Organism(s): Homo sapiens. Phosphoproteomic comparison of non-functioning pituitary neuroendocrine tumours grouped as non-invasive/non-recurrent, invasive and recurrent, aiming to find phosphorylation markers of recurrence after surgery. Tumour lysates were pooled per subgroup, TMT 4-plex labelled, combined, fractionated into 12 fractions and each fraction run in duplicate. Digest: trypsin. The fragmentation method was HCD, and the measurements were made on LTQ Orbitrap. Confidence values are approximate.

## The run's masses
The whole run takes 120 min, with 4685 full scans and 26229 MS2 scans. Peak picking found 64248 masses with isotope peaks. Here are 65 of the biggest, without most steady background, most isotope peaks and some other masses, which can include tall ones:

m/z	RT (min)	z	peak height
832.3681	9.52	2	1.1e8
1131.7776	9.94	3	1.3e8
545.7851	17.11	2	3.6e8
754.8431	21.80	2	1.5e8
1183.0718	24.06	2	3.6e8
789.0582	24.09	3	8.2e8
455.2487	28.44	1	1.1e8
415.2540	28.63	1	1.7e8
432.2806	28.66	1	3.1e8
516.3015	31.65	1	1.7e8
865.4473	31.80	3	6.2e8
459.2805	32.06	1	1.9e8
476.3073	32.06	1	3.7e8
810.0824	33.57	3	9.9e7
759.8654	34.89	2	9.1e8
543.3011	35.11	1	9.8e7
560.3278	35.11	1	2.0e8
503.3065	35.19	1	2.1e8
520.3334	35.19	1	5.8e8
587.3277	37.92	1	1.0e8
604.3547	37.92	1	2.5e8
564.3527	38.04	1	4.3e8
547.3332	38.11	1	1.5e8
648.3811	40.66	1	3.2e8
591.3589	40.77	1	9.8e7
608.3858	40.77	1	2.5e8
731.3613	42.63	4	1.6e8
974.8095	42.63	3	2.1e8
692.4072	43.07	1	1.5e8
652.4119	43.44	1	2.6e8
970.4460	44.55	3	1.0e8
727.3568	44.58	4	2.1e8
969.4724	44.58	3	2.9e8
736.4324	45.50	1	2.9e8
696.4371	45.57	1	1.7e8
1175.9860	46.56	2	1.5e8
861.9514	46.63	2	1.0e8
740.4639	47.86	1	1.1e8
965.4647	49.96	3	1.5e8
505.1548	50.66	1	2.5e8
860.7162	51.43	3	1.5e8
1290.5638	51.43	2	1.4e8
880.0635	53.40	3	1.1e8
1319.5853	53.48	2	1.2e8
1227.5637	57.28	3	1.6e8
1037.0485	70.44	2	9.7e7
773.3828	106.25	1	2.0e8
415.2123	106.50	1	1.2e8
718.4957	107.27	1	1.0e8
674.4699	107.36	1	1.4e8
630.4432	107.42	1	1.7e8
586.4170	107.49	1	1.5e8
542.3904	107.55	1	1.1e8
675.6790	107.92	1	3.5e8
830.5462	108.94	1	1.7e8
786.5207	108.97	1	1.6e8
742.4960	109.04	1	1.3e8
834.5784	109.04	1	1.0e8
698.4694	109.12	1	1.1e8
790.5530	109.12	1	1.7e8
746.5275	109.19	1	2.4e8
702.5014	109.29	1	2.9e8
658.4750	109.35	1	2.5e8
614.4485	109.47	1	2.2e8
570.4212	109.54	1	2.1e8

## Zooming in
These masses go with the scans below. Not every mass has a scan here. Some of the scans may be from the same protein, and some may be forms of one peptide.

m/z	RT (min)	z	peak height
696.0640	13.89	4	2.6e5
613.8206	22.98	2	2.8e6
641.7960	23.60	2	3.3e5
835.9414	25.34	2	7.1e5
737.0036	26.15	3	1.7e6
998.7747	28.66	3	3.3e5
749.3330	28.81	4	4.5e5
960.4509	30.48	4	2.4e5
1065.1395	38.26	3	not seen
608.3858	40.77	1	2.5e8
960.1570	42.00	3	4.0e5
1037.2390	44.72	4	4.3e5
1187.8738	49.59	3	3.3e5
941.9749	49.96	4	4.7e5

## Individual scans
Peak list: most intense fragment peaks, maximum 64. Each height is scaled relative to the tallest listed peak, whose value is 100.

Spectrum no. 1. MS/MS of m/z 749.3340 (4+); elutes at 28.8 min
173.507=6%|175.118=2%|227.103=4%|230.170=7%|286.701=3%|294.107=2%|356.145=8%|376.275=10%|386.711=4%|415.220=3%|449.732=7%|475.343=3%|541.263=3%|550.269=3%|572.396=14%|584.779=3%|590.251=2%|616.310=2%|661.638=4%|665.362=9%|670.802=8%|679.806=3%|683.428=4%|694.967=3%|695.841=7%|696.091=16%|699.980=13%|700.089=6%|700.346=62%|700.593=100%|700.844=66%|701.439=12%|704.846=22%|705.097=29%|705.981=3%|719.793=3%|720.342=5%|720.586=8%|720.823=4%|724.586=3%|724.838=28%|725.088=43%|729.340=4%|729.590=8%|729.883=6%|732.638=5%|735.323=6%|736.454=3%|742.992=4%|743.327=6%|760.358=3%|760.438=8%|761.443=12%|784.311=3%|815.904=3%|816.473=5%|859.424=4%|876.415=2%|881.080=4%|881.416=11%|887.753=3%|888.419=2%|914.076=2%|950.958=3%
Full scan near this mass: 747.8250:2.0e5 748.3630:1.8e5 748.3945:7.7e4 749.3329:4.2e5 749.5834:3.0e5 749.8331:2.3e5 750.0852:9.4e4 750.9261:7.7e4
Ions assigned: 230.17 (intact tag); 286.70 (y3++); 376.28 (y1+); 386.71 (b5++); 415.22 (b6++); 449.73 (b7-H3PO4++); 475.34 (y2+); 572.40 (y3+); 590.25 (b10-H3PO4++); 616.31 (b4+); 665.36 (y9++); 683.43 (y4-H2O+); 701.44 (y4+); 719.79 (b13-H3PO4++); 724.84 (parent-H3PO4++++); 725.09 (parent-H3PO4++++ iso1); 729.88 (y10++); 784.31 (b14-H3PO4++); 815.90 (y12++); 859.42 (y13++); 950.96 (y16-H3PO4++)
Interpretation: [TMT6plex]-GEAERGS[Phospho]GGS[Phospho]SGDELREDDEPVK[TMT6plex] - 0.80 / [TMT6plex]-GEAERGS[Phospho]GGSS[Phospho]GDELREDDEPVK[TMT6plex] - 0.15

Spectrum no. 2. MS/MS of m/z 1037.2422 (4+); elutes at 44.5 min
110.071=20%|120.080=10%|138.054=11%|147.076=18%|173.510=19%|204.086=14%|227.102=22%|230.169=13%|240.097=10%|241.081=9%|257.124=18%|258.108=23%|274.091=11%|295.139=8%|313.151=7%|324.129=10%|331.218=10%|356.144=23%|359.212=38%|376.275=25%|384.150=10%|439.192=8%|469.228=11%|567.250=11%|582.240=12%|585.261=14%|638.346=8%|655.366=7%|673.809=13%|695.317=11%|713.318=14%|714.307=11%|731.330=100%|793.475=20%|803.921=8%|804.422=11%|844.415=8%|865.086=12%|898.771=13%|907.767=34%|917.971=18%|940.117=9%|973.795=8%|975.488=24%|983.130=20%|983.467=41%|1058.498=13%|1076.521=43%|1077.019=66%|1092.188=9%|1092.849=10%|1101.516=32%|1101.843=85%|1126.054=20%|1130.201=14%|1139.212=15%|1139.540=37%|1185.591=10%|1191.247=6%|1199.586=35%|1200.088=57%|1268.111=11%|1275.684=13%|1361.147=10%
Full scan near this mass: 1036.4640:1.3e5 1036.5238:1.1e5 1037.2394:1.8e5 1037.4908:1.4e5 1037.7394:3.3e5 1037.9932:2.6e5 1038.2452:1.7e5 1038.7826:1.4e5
Ions assigned: 110.07 (imm(H)); 120.08 (imm(F)); 147.08 (y1+); 227.10 (internal EP); 230.17 (intact tag); 257.12 (y2-H2O+); 258.11 (y2-NH3+); 313.15 (internal PGGT); 324.13 (internal HGE); 331.22 (a1+); 356.14 (internal EPE); 359.21 (b1+); 469.23 (internal PEEL); 582.24 (internal PEPEE); 655.37 (b4+); 713.32 (y8-H2O+); 714.31 (y8-NH3+); 731.33 (y8+); 803.92 (b13++); 804.42 (b13++ iso1); 844.42 (y9+); 907.77 (b23+++); 917.97 (b15++); 940.12 (b24+++); 975.49 (b16++); 983.13 (b25+++); 983.47 (b25+++ iso1); 1058.50 (b27+++); 1076.52 (b18++); 1077.02 (b18++ iso1); 1101.52 (b28+++); 1101.84 (b28+++ iso1); 1126.05 (b19++); 1139.21 (b29+++); 1139.54 (b29+++ iso1); 1199.59 (b20++); 1200.09 (b20++ iso1); 1268.11 (b21++); 1361.15 (b23++)
Interpretation: [TMT6plex]-EPAQQGPTPSRVELDDSDVFHGEPEPEELPGGTGSQQ - 0.90

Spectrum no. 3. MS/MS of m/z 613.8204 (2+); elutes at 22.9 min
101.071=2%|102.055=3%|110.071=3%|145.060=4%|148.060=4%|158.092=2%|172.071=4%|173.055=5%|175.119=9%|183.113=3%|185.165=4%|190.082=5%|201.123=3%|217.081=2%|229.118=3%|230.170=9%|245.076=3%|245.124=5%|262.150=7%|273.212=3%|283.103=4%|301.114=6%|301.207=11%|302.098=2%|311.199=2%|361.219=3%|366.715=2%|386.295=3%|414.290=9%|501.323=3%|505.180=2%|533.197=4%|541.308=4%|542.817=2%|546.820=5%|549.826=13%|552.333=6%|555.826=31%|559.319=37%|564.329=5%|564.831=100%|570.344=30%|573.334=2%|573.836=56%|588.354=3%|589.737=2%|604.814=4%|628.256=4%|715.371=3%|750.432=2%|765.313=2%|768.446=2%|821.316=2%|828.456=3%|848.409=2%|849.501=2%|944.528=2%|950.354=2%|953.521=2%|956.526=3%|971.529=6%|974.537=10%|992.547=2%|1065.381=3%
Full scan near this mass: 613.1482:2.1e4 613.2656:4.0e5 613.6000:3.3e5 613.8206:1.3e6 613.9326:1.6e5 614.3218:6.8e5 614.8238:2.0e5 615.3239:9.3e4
Ions assigned: 158.09 (y1-NH3+); 175.12 (y1+); 183.11 (internal IS-H2O); 201.12 (internal IS); 230.17 (intact tag); 245.12 (y2-NH3+); 262.15 (y2+); 273.21 (a1+); 301.21 (b1+); 361.22 (y3+); 386.30 (a2+); 414.29 (b2+); 501.32 (b3+); 541.31 (y5-H2O+); 559.32 (y5+); 564.83 (parent-H3PO4++); 570.34 (b4-H3PO4+); 604.81 (parent-H2O++); 715.37 (y7-H3PO4+); 768.45 (b6-H3PO4+); 828.46 (y8-H3PO4+); 848.41 (b6-H2O+)
Interpretation: [TMT6plex]-AISS[Phospho]PTVSR - 0.99

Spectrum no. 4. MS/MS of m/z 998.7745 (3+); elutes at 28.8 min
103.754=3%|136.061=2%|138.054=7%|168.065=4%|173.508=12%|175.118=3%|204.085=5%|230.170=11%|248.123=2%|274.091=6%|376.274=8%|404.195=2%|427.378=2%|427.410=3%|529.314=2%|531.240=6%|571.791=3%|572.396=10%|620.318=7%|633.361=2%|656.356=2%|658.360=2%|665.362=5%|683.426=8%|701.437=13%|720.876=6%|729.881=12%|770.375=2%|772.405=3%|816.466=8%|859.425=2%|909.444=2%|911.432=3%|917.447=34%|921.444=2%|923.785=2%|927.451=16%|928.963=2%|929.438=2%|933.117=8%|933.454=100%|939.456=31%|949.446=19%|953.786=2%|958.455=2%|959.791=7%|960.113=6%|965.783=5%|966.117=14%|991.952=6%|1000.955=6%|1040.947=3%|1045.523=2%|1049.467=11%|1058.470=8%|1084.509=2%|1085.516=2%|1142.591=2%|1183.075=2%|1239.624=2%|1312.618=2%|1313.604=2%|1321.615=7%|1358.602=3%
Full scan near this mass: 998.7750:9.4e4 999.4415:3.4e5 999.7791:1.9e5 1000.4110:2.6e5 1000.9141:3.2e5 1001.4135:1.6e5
Ions assigned: 230.17 (intact tag); 376.27 (y1+); 572.40 (y3+); 656.36 (y9-H2O++); 665.36 (y9++); 683.43 (y4-H2O+); 701.44 (y4+); 720.88 (y10-H2O++); 729.88 (y10++); 772.41 (b5+); 816.47 (y5+); 859.43 (y13++); 966.12 (parent-H3PO4+++); 1040.95 (b18-H3PO4++)
Interpretation: [TMT6plex]-GEAERGS[Phospho]GGS[Phospho]SGDELREDDEPVK[TMT6plex] - 0.70 / [TMT6plex]-GEAERGS[Phospho]GGSS[Phospho]GDELREDDEPVK[TMT6plex] - 0.10 / [TMT6plex]-GEAERGSGGS[Phospho]S[Phospho]GDELREDDEPVK[TMT6plex] - 0.05

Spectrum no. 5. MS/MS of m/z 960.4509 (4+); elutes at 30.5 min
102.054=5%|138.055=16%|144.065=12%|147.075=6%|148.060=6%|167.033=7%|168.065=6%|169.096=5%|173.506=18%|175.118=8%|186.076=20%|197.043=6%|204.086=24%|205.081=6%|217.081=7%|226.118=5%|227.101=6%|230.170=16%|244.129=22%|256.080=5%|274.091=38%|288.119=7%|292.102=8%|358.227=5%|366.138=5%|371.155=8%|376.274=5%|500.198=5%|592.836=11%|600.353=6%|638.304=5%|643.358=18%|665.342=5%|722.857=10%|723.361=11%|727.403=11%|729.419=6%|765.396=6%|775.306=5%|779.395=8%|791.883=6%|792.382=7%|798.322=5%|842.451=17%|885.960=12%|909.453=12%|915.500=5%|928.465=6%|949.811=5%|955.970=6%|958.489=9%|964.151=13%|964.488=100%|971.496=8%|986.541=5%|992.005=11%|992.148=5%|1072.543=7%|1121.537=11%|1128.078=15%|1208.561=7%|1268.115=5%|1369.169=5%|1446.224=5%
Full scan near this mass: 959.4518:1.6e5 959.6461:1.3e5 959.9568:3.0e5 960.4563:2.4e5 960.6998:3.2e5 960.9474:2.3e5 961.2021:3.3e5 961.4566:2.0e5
Ions assigned: 102.05 (imm(E)); 138.06 (ox HexNAc fragment); 144.07 (ox HexNAc fragment); 168.07 (ox HexNAc-2H2O); 169.10 (internal AP); 175.12 (y1+); 186.08 (ox HexNAc-H2O); 204.09 (ox HexNAc); 217.08 (internal ES); 230.17 (intact tag); 274.09 (ox NeuAc-H2O); 292.10 (ox NeuAc); 358.23 (b2+); 366.14 (ox HexHexNAc); 371.16 (internal PDTG); 592.84 (b7++); 638.30 (y4+); 643.36 (b8++); 727.40 (b10++); 842.45 (b12++); 885.96 (b13++); 909.45 (y7+); 964.49 (Y0+++); 992.01 (b15++); 1121.54 (y9+); 1208.56 (y10+); 1446.22 (Y0++)
Interpretation: [TMT6plex]-GAPNK[TMT6plex]EETPATESPDTGLYYHR plus O-linked sugar of composition HexNAc1Hex1NeuAc2 (+947.323 Da), site not determined - 0.90

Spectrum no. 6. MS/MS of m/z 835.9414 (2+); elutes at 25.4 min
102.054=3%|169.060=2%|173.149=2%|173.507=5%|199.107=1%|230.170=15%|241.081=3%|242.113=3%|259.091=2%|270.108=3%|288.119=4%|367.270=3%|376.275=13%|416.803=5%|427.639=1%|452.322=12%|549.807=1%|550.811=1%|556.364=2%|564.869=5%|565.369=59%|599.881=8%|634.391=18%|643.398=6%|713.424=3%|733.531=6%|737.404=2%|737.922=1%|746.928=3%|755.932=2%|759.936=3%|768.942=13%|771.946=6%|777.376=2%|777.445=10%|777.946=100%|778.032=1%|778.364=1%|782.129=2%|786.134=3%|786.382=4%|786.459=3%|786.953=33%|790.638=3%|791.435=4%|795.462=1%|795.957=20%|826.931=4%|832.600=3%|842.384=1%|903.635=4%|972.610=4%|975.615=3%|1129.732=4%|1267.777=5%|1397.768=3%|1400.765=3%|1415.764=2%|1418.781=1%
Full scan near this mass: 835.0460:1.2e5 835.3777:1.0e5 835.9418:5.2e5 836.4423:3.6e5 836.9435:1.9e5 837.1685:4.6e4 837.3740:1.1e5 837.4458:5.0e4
Ions assigned: 102.05 (a1+); 169.06 (b2-H2O+); 230.17 (intact tag); 270.11 (b3-H2O+); 288.12 (b3+); 376.28 (y1+); 556.36 (y6-H2O++); 565.37 (y6++); 599.88 (y7-H3PO4++); 643.40 (y8-H3PO4++); 733.53 (y2+); 786.95 (parent-H3PO4++); 826.93 (parent-H2O++); 832.60 (y3+); 903.64 (y4+); 1129.73 (y6+)
Interpretation: [Acetyl]-SGTSS[Phospho]PEAVK[TMT6plex]K[TMT6plex] - 0.98

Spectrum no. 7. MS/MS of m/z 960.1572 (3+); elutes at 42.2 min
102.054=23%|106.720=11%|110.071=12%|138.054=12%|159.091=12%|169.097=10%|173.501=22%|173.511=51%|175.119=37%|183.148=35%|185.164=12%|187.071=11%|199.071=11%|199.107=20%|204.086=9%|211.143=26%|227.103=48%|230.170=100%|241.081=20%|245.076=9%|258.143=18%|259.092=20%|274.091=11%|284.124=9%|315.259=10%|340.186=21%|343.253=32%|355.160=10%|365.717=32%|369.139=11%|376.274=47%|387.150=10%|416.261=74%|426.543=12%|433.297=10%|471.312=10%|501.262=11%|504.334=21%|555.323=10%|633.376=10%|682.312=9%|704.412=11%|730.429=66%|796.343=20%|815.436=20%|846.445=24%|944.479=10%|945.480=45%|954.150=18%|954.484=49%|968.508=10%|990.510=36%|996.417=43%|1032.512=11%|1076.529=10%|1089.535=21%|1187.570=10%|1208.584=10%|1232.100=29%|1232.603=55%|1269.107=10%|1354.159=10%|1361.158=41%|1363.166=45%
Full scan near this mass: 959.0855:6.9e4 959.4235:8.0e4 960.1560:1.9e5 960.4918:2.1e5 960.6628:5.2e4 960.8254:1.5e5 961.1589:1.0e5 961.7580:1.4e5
Ions assigned: 102.05 (imm(E)); 175.12 (y1+); 230.17 (intact tag); 315.26 (a1+); 343.25 (b1+); 416.26 (y3+); 471.31 (b2+); 815.44 (y7+); 846.45 (b10++); 944.48 (y8+); 954.15 (parent-H2O+++); 954.48 (parent-NH3+++); 990.51 (b6+); 1032.51 (b13++); 1089.54 (b14++); 1187.57 (y10+); 1232.10 (b17++); 1232.60 (b17++ iso1)
Interpretation: [TMT6plex]-LQEQFDEQSK[TMT6plex]ENENIGDQLR - 0.90

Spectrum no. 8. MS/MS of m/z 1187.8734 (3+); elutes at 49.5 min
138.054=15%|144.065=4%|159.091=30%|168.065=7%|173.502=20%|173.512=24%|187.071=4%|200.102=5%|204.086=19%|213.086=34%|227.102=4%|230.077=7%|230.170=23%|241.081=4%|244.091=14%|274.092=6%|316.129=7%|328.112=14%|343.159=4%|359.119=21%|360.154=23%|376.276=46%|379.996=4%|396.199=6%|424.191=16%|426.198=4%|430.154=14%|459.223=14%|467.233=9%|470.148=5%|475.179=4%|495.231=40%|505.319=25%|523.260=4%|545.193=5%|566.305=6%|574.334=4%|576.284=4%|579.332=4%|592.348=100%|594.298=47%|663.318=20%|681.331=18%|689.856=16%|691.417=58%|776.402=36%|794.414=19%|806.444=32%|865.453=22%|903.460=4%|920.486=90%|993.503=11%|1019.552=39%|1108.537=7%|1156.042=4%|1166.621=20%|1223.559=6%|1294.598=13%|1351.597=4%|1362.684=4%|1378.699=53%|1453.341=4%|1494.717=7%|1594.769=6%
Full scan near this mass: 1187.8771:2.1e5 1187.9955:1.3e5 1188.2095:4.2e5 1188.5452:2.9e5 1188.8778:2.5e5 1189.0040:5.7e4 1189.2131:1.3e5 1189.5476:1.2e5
Ions assigned: 159.09 (imm(W)); 187.07 (internal DA); 200.10 (internal AQ); 213.09 (internal DP); 230.08 (internal ND); 230.17 (intact tag); 244.09 (internal QD); 316.13 (internal WE); 328.11 (internal DPD); 359.12 (internal QDD); 360.15 (internal PDF); 376.28 (y1+); 396.20 (a5+); 424.19 (b5+); 430.15 (internal AQDD); 459.22 (internal PDFV); 467.23 (a6+); 475.18 (internal DPDF); 495.23 (b6+); 505.32 (y2+); 566.31 (a7+); 574.33 (y3-H2O+); 576.28 (b7-H2O+); 592.35 (y3+); 594.30 (b7+); 663.32 (b8-H2O+); 681.33 (b8+); 689.86 (y10++); 691.42 (y4+); 776.40 (b9-H2O+); 794.41 (b9+); 806.44 (y5+); 865.45 (b10+); 903.46 (y6-NH3+); 920.49 (y6+); 993.50 (b11+); 1019.55 (y7+); 1108.54 (b12+); 1166.62 (y8+); 1223.56 (b13+); 1294.60 (b14+); 1378.70 (y10+); 1594.77 (y12+)
Interpretation: ASAGHAVSIAQDDAGADDWETDPDFVNDVSEK[TMT6plex] - 0.99

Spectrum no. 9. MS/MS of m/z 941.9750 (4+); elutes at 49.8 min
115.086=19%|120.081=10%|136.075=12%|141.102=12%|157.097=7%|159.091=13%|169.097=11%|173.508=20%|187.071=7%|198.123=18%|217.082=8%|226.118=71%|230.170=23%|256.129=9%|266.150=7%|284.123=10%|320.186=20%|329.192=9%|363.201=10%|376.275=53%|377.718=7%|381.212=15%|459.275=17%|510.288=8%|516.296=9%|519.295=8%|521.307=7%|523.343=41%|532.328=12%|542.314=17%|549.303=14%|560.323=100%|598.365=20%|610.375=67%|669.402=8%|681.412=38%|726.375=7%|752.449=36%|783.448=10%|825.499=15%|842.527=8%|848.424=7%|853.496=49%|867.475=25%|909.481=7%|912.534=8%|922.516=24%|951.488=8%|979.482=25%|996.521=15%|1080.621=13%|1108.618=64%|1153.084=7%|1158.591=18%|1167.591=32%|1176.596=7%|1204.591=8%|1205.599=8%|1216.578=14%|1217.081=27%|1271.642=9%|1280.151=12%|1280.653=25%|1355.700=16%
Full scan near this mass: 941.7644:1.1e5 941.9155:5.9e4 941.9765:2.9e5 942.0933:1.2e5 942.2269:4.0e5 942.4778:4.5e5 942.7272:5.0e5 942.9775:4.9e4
Ions assigned: 120.08 (imm(F)); 136.08 (imm(Y)); 141.10 (internal PA-CO); 169.10 (internal PA); 187.07 (internal DA); 198.12 (internal PQ-CO); 226.12 (internal PQ); 230.17 (intact tag); 256.13 (internal SPA); 266.15 (internal PAP); 376.28 (y1+); 381.21 (internal PPVS); 459.28 (b2+); 523.34 (y2+); 532.33 (a3+); 542.31 (b3-H2O+); 549.30 (internal PPVSPA); 560.32 (b3+); 610.38 (y3+); 681.41 (y4+); 726.38 (internal PTEERL); 752.45 (y5+); 825.50 (a6+); 853.50 (b6+); 867.48 (y6+); 922.52 (b7-H2O+); 979.48 (y7-NH3+); 996.52 (y7+); 1080.62 (a9+); 1108.62 (b9+); 1167.59 (y19-H3PO4++); 1205.60 (b20++); 1216.58 (y19++); 1217.08 (y19++ iso1); 1280.15 (y21-H3PO4++); 1280.65 (y21-H3PO4++ iso1); 1355.70 (y10+)
Interpretation: [TMT6plex]-TQTPPVSPAPQPTEERLPSS[Phospho]PVYEDAASFK[TMT6plex] - 0.60 / [TMT6plex]-TQTPPVSPAPQPTEERLPS[Phospho]SPVYEDAASFK[TMT6plex] - 0.15 / [TMT6plex]-TQTPPVSPAPQPT[Phospho]EERLPSSPVYEDAASFK[TMT6plex] - 0.10

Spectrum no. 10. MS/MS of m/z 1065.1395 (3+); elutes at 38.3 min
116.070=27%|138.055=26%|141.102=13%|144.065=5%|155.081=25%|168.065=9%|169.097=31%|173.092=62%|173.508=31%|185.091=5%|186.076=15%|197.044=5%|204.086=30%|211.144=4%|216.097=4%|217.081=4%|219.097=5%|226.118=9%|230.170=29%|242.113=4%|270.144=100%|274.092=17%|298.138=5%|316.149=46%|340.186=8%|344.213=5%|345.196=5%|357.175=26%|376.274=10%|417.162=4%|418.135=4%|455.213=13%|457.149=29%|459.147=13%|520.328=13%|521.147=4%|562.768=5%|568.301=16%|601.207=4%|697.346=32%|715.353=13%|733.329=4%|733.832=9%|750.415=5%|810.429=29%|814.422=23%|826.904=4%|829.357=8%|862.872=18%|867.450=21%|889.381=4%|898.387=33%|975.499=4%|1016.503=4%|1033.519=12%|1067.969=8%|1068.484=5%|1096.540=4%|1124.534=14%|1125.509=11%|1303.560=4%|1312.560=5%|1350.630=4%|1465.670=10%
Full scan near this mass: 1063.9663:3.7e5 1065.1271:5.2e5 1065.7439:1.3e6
Ions assigned: 116.07 (y1+); 141.10 (internal AP-CO); 155.08 (y2-H2O+); 169.10 (internal AP); 173.09 (y2+); 185.09 (internal SP); 211.14 (internal PL); 230.17 (intact tag); 242.11 (internal SPG); 270.14 (y3+); 340.19 (internal PLE); 344.21 (b1+); 357.18 (y4+); 455.21 (internal PLED); 562.77 (b8++); 568.30 (b3+); 601.21 (internal PEDGSD); 697.35 (b4+); 733.33 (b11++); 810.43 (b5+); 862.87 (b14++); 867.45 (b6+); 889.38 (b15-H2O++); 898.39 (b15++); 1096.54 (a8+); 1124.53 (b8+); 1303.56 (b23-H2O++); 1312.56 (b23++); 1350.63 (b10+)
Interpretation: [TMT6plex]-NSHELGPC[Carbamidomethyl]PEDGSDAPLEDSTADAAASPGP - 0.99

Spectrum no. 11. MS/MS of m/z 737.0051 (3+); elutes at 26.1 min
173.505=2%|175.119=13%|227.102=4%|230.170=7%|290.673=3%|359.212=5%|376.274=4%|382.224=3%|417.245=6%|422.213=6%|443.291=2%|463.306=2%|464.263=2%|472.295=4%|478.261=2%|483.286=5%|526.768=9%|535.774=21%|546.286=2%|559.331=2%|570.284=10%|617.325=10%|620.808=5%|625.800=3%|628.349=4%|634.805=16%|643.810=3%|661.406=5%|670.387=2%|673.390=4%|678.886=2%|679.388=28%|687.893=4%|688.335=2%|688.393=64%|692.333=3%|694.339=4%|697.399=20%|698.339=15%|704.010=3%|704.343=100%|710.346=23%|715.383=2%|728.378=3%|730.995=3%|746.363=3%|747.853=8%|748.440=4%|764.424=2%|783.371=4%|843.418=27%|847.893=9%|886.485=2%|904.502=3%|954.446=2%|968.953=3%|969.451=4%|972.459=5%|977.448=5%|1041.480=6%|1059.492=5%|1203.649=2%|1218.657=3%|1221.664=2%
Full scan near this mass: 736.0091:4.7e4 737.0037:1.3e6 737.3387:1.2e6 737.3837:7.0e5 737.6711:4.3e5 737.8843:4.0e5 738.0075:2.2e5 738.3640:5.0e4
Ions assigned: 175.12 (y1+); 227.10 (internal EP); 230.17 (intact tag); 290.67 (b4-NH3++); 382.22 (b6-H3PO4++); 417.25 (y3+); 422.21 (y7++); 443.29 (b2+); 483.29 (b3-NH3+); 526.77 (b9-H3PO4++); 546.29 (y4+); 570.28 (b10-H3PO4++); 617.33 (y5+); 634.81 (b11-H3PO4++); 704.34 (parent-H3PO4+++); 731.00 (parent-H2O+++); 746.36 (y6+); 747.85 (b13-H3PO4++); 783.37 (b14-H3PO4++); 843.42 (y7+); 847.89 (b15-H3PO4++); 954.45 (y8-H2O+); 968.95 (b17-H3PO4++); 969.45 (b17-H3PO4++ iso1); 972.46 (y8+); 1041.48 (y9-H2O+); 1059.49 (y9+)
Interpretation: [TMT6plex]-GRGPPS[Phospho]SSDSEPEAELER - 0.40 / [TMT6plex]-GRGPPSSSDS[Phospho]EPEAELER - 0.35 / [TMT6plex]-GRGPPSS[Phospho]SDSEPEAELER - 0.15 / [TMT6plex]-GRGPPSSS[Phospho]DSEPEAELER - 0.10

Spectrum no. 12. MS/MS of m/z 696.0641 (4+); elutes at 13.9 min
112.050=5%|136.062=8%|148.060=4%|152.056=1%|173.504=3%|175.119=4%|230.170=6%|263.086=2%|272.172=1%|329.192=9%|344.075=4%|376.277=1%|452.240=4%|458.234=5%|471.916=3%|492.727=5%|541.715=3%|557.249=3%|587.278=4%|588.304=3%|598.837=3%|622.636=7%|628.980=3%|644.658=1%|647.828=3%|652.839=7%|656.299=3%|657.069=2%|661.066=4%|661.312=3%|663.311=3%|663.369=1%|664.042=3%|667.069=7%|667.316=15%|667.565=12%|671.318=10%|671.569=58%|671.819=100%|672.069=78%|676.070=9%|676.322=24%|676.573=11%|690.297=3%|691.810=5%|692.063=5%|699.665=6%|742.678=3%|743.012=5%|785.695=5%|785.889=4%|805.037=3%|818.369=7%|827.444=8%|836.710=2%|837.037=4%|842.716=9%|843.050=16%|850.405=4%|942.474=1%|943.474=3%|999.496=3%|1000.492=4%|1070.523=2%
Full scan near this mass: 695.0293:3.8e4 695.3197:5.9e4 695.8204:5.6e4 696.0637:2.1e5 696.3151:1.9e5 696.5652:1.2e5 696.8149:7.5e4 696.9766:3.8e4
Ions assigned: 175.12 (y1+); 230.17 (intact tag); 272.17 (y2+); 329.19 (y3+); 458.23 (y4+); 492.73 (y9-H3PO4++); 541.72 (y9++); 557.25 (y10-H3PO4++); 587.28 (y5+); 652.84 (b8++); 656.30 (y6-H3PO4+); 671.57 (parent-H3PO4++++); 671.82 (parent-H3PO4++++ iso1); 672.07 (parent-H3PO4++++ iso2); 690.30 (y12-H3PO4++); 691.81 (parent-NH3++++); 692.06 (parent-NH3++++ iso1); 785.89 (b10++); 818.37 (b6+); 850.41 (b11++)
Interpretation: [TMT6plex]-GESAEDK[TMT6plex]EHEEGRDS[Phospho]EEGPR - 0.99

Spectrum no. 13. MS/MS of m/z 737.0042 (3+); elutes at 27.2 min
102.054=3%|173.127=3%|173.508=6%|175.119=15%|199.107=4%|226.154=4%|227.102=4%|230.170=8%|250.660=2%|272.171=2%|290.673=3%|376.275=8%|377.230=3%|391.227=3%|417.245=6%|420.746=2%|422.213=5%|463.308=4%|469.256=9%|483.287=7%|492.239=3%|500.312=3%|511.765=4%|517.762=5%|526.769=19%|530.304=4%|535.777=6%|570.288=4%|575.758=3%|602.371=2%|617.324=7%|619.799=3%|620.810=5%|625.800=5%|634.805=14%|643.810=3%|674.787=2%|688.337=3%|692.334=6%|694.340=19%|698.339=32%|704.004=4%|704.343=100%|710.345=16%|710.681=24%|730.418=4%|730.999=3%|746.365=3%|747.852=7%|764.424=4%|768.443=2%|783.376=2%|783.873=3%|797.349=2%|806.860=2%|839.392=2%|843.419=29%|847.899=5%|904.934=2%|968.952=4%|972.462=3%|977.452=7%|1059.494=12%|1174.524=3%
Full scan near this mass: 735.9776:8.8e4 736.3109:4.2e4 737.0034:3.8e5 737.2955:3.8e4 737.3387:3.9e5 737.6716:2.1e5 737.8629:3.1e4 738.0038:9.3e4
Ions assigned: 102.05 (imm(E)); 175.12 (y1+); 199.11 (internal EP-CO); 227.10 (internal EP); 230.17 (intact tag); 250.66 (b3++); 290.67 (b4-NH3++); 391.23 (b6++); 417.25 (y3+); 422.21 (y7++); 469.26 (b8-H3PO4++); 483.29 (b3-NH3+); 500.31 (b3+); 526.77 (b9-H3PO4++); 570.29 (b10-H3PO4++); 575.76 (b9++); 617.32 (y5+); 634.81 (b11-H3PO4++); 674.79 (b11-H2O++); 704.34 (parent-H3PO4+++); 731.00 (parent-H2O+++); 746.37 (y6+); 747.85 (b13-H3PO4++); 764.42 (b6-NH3+); 783.38 (b14-H3PO4++); 783.87 (b14-H3PO4++ iso1); 843.42 (y7+); 847.90 (b15-H3PO4++); 968.95 (b17-H3PO4++); 972.46 (y8+); 1059.49 (y9+); 1174.52 (y10+)
Interpretation: [TMT6plex]-GRGPPSSS[Phospho]DSEPEAELER - 0.50 / [TMT6plex]-GRGPPSS[Phospho]SDSEPEAELER - 0.45

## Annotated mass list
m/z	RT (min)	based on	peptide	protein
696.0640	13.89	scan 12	[TMT6plex]-GESAEDK[TMT6plex]EHEEGRDS[Phospho]EEGPR	HDGFL2
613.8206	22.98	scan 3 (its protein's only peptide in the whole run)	[TMT6plex]-AISS[Phospho]PTVSR	TPPP (rests on one peptide)
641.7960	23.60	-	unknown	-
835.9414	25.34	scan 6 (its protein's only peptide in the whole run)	[Acetyl]-SGTSS[Phospho]PEAVK[TMT6plex]K[TMT6plex]	MON2 (rests on one peptide)
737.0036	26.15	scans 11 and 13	[TMT6plex]-GRGPPSSS[Phospho]DSEPEAELER (site uncertain)	HDGFL2
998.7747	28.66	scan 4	[TMT6plex]-GEAERGS[Phospho]GGS[Phospho]SGDELREDDEPVK[TMT6plex] (site uncertain)	HDGFL2
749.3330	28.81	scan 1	[TMT6plex]-GEAERGS[Phospho]GGS[Phospho]SGDELREDDEPVK[TMT6plex] (site uncertain)	HDGFL2
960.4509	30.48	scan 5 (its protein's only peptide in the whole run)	[TMT6plex]-GAPNK[TMT6plex]EETPATESPDTGLYYHR with O-linked sugar of composition HexNAc1Hex1NeuAc2 (+947.323 Da); the site is not settled	NUCB1 (rests on one peptide)
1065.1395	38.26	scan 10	[TMT6plex]-NSHELGPC[Carbamidomethyl]PEDGSDAPLEDSTADAAASPGP	ARHGEF11
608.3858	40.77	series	likely an ethoxylated polymer, in a series with steps of C2H4O	-
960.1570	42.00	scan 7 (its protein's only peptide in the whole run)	[TMT6plex]-LQEQFDEQSK[TMT6plex]ENENIGDQLR	GOLGB1 (rests on one peptide)
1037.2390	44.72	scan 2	[TMT6plex]-EPAQQGPTPSRVELDDSDVFHGEPEPEELPGGTGSQQ	ARHGEF11
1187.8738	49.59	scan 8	ASAGHAVSIAQDDAGADDWETDPDFVNDVSEK[TMT6plex]	CTTN
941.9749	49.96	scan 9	[TMT6plex]-TQTPPVSPAPQPTEERLPSS[Phospho]PVYEDAASFK[TMT6plex] (site uncertain)	CTTN

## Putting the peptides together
- Scans 1, 4, 11, 12 and 13: 3 peptides of Hepatoma-derived growth factor-related protein 2 (HDGFL2, Q7Z4V5). These scans cover residues 360-382, 390-407 and 611-630 of its 671 residues.
- Scans 2 and 10: 2 peptides of Rho guanine nucleotide exchange factor 11 (ARHGEF11, O15085). These scans cover residues 1101-1137 and 1493-1522 of its 1522 residues.
- Scans 8 and 9: 2 peptides of Src substrate cortactin (CTTN, Q14247). These scans cover residues 4-35 and 399-428 of its 550 residues.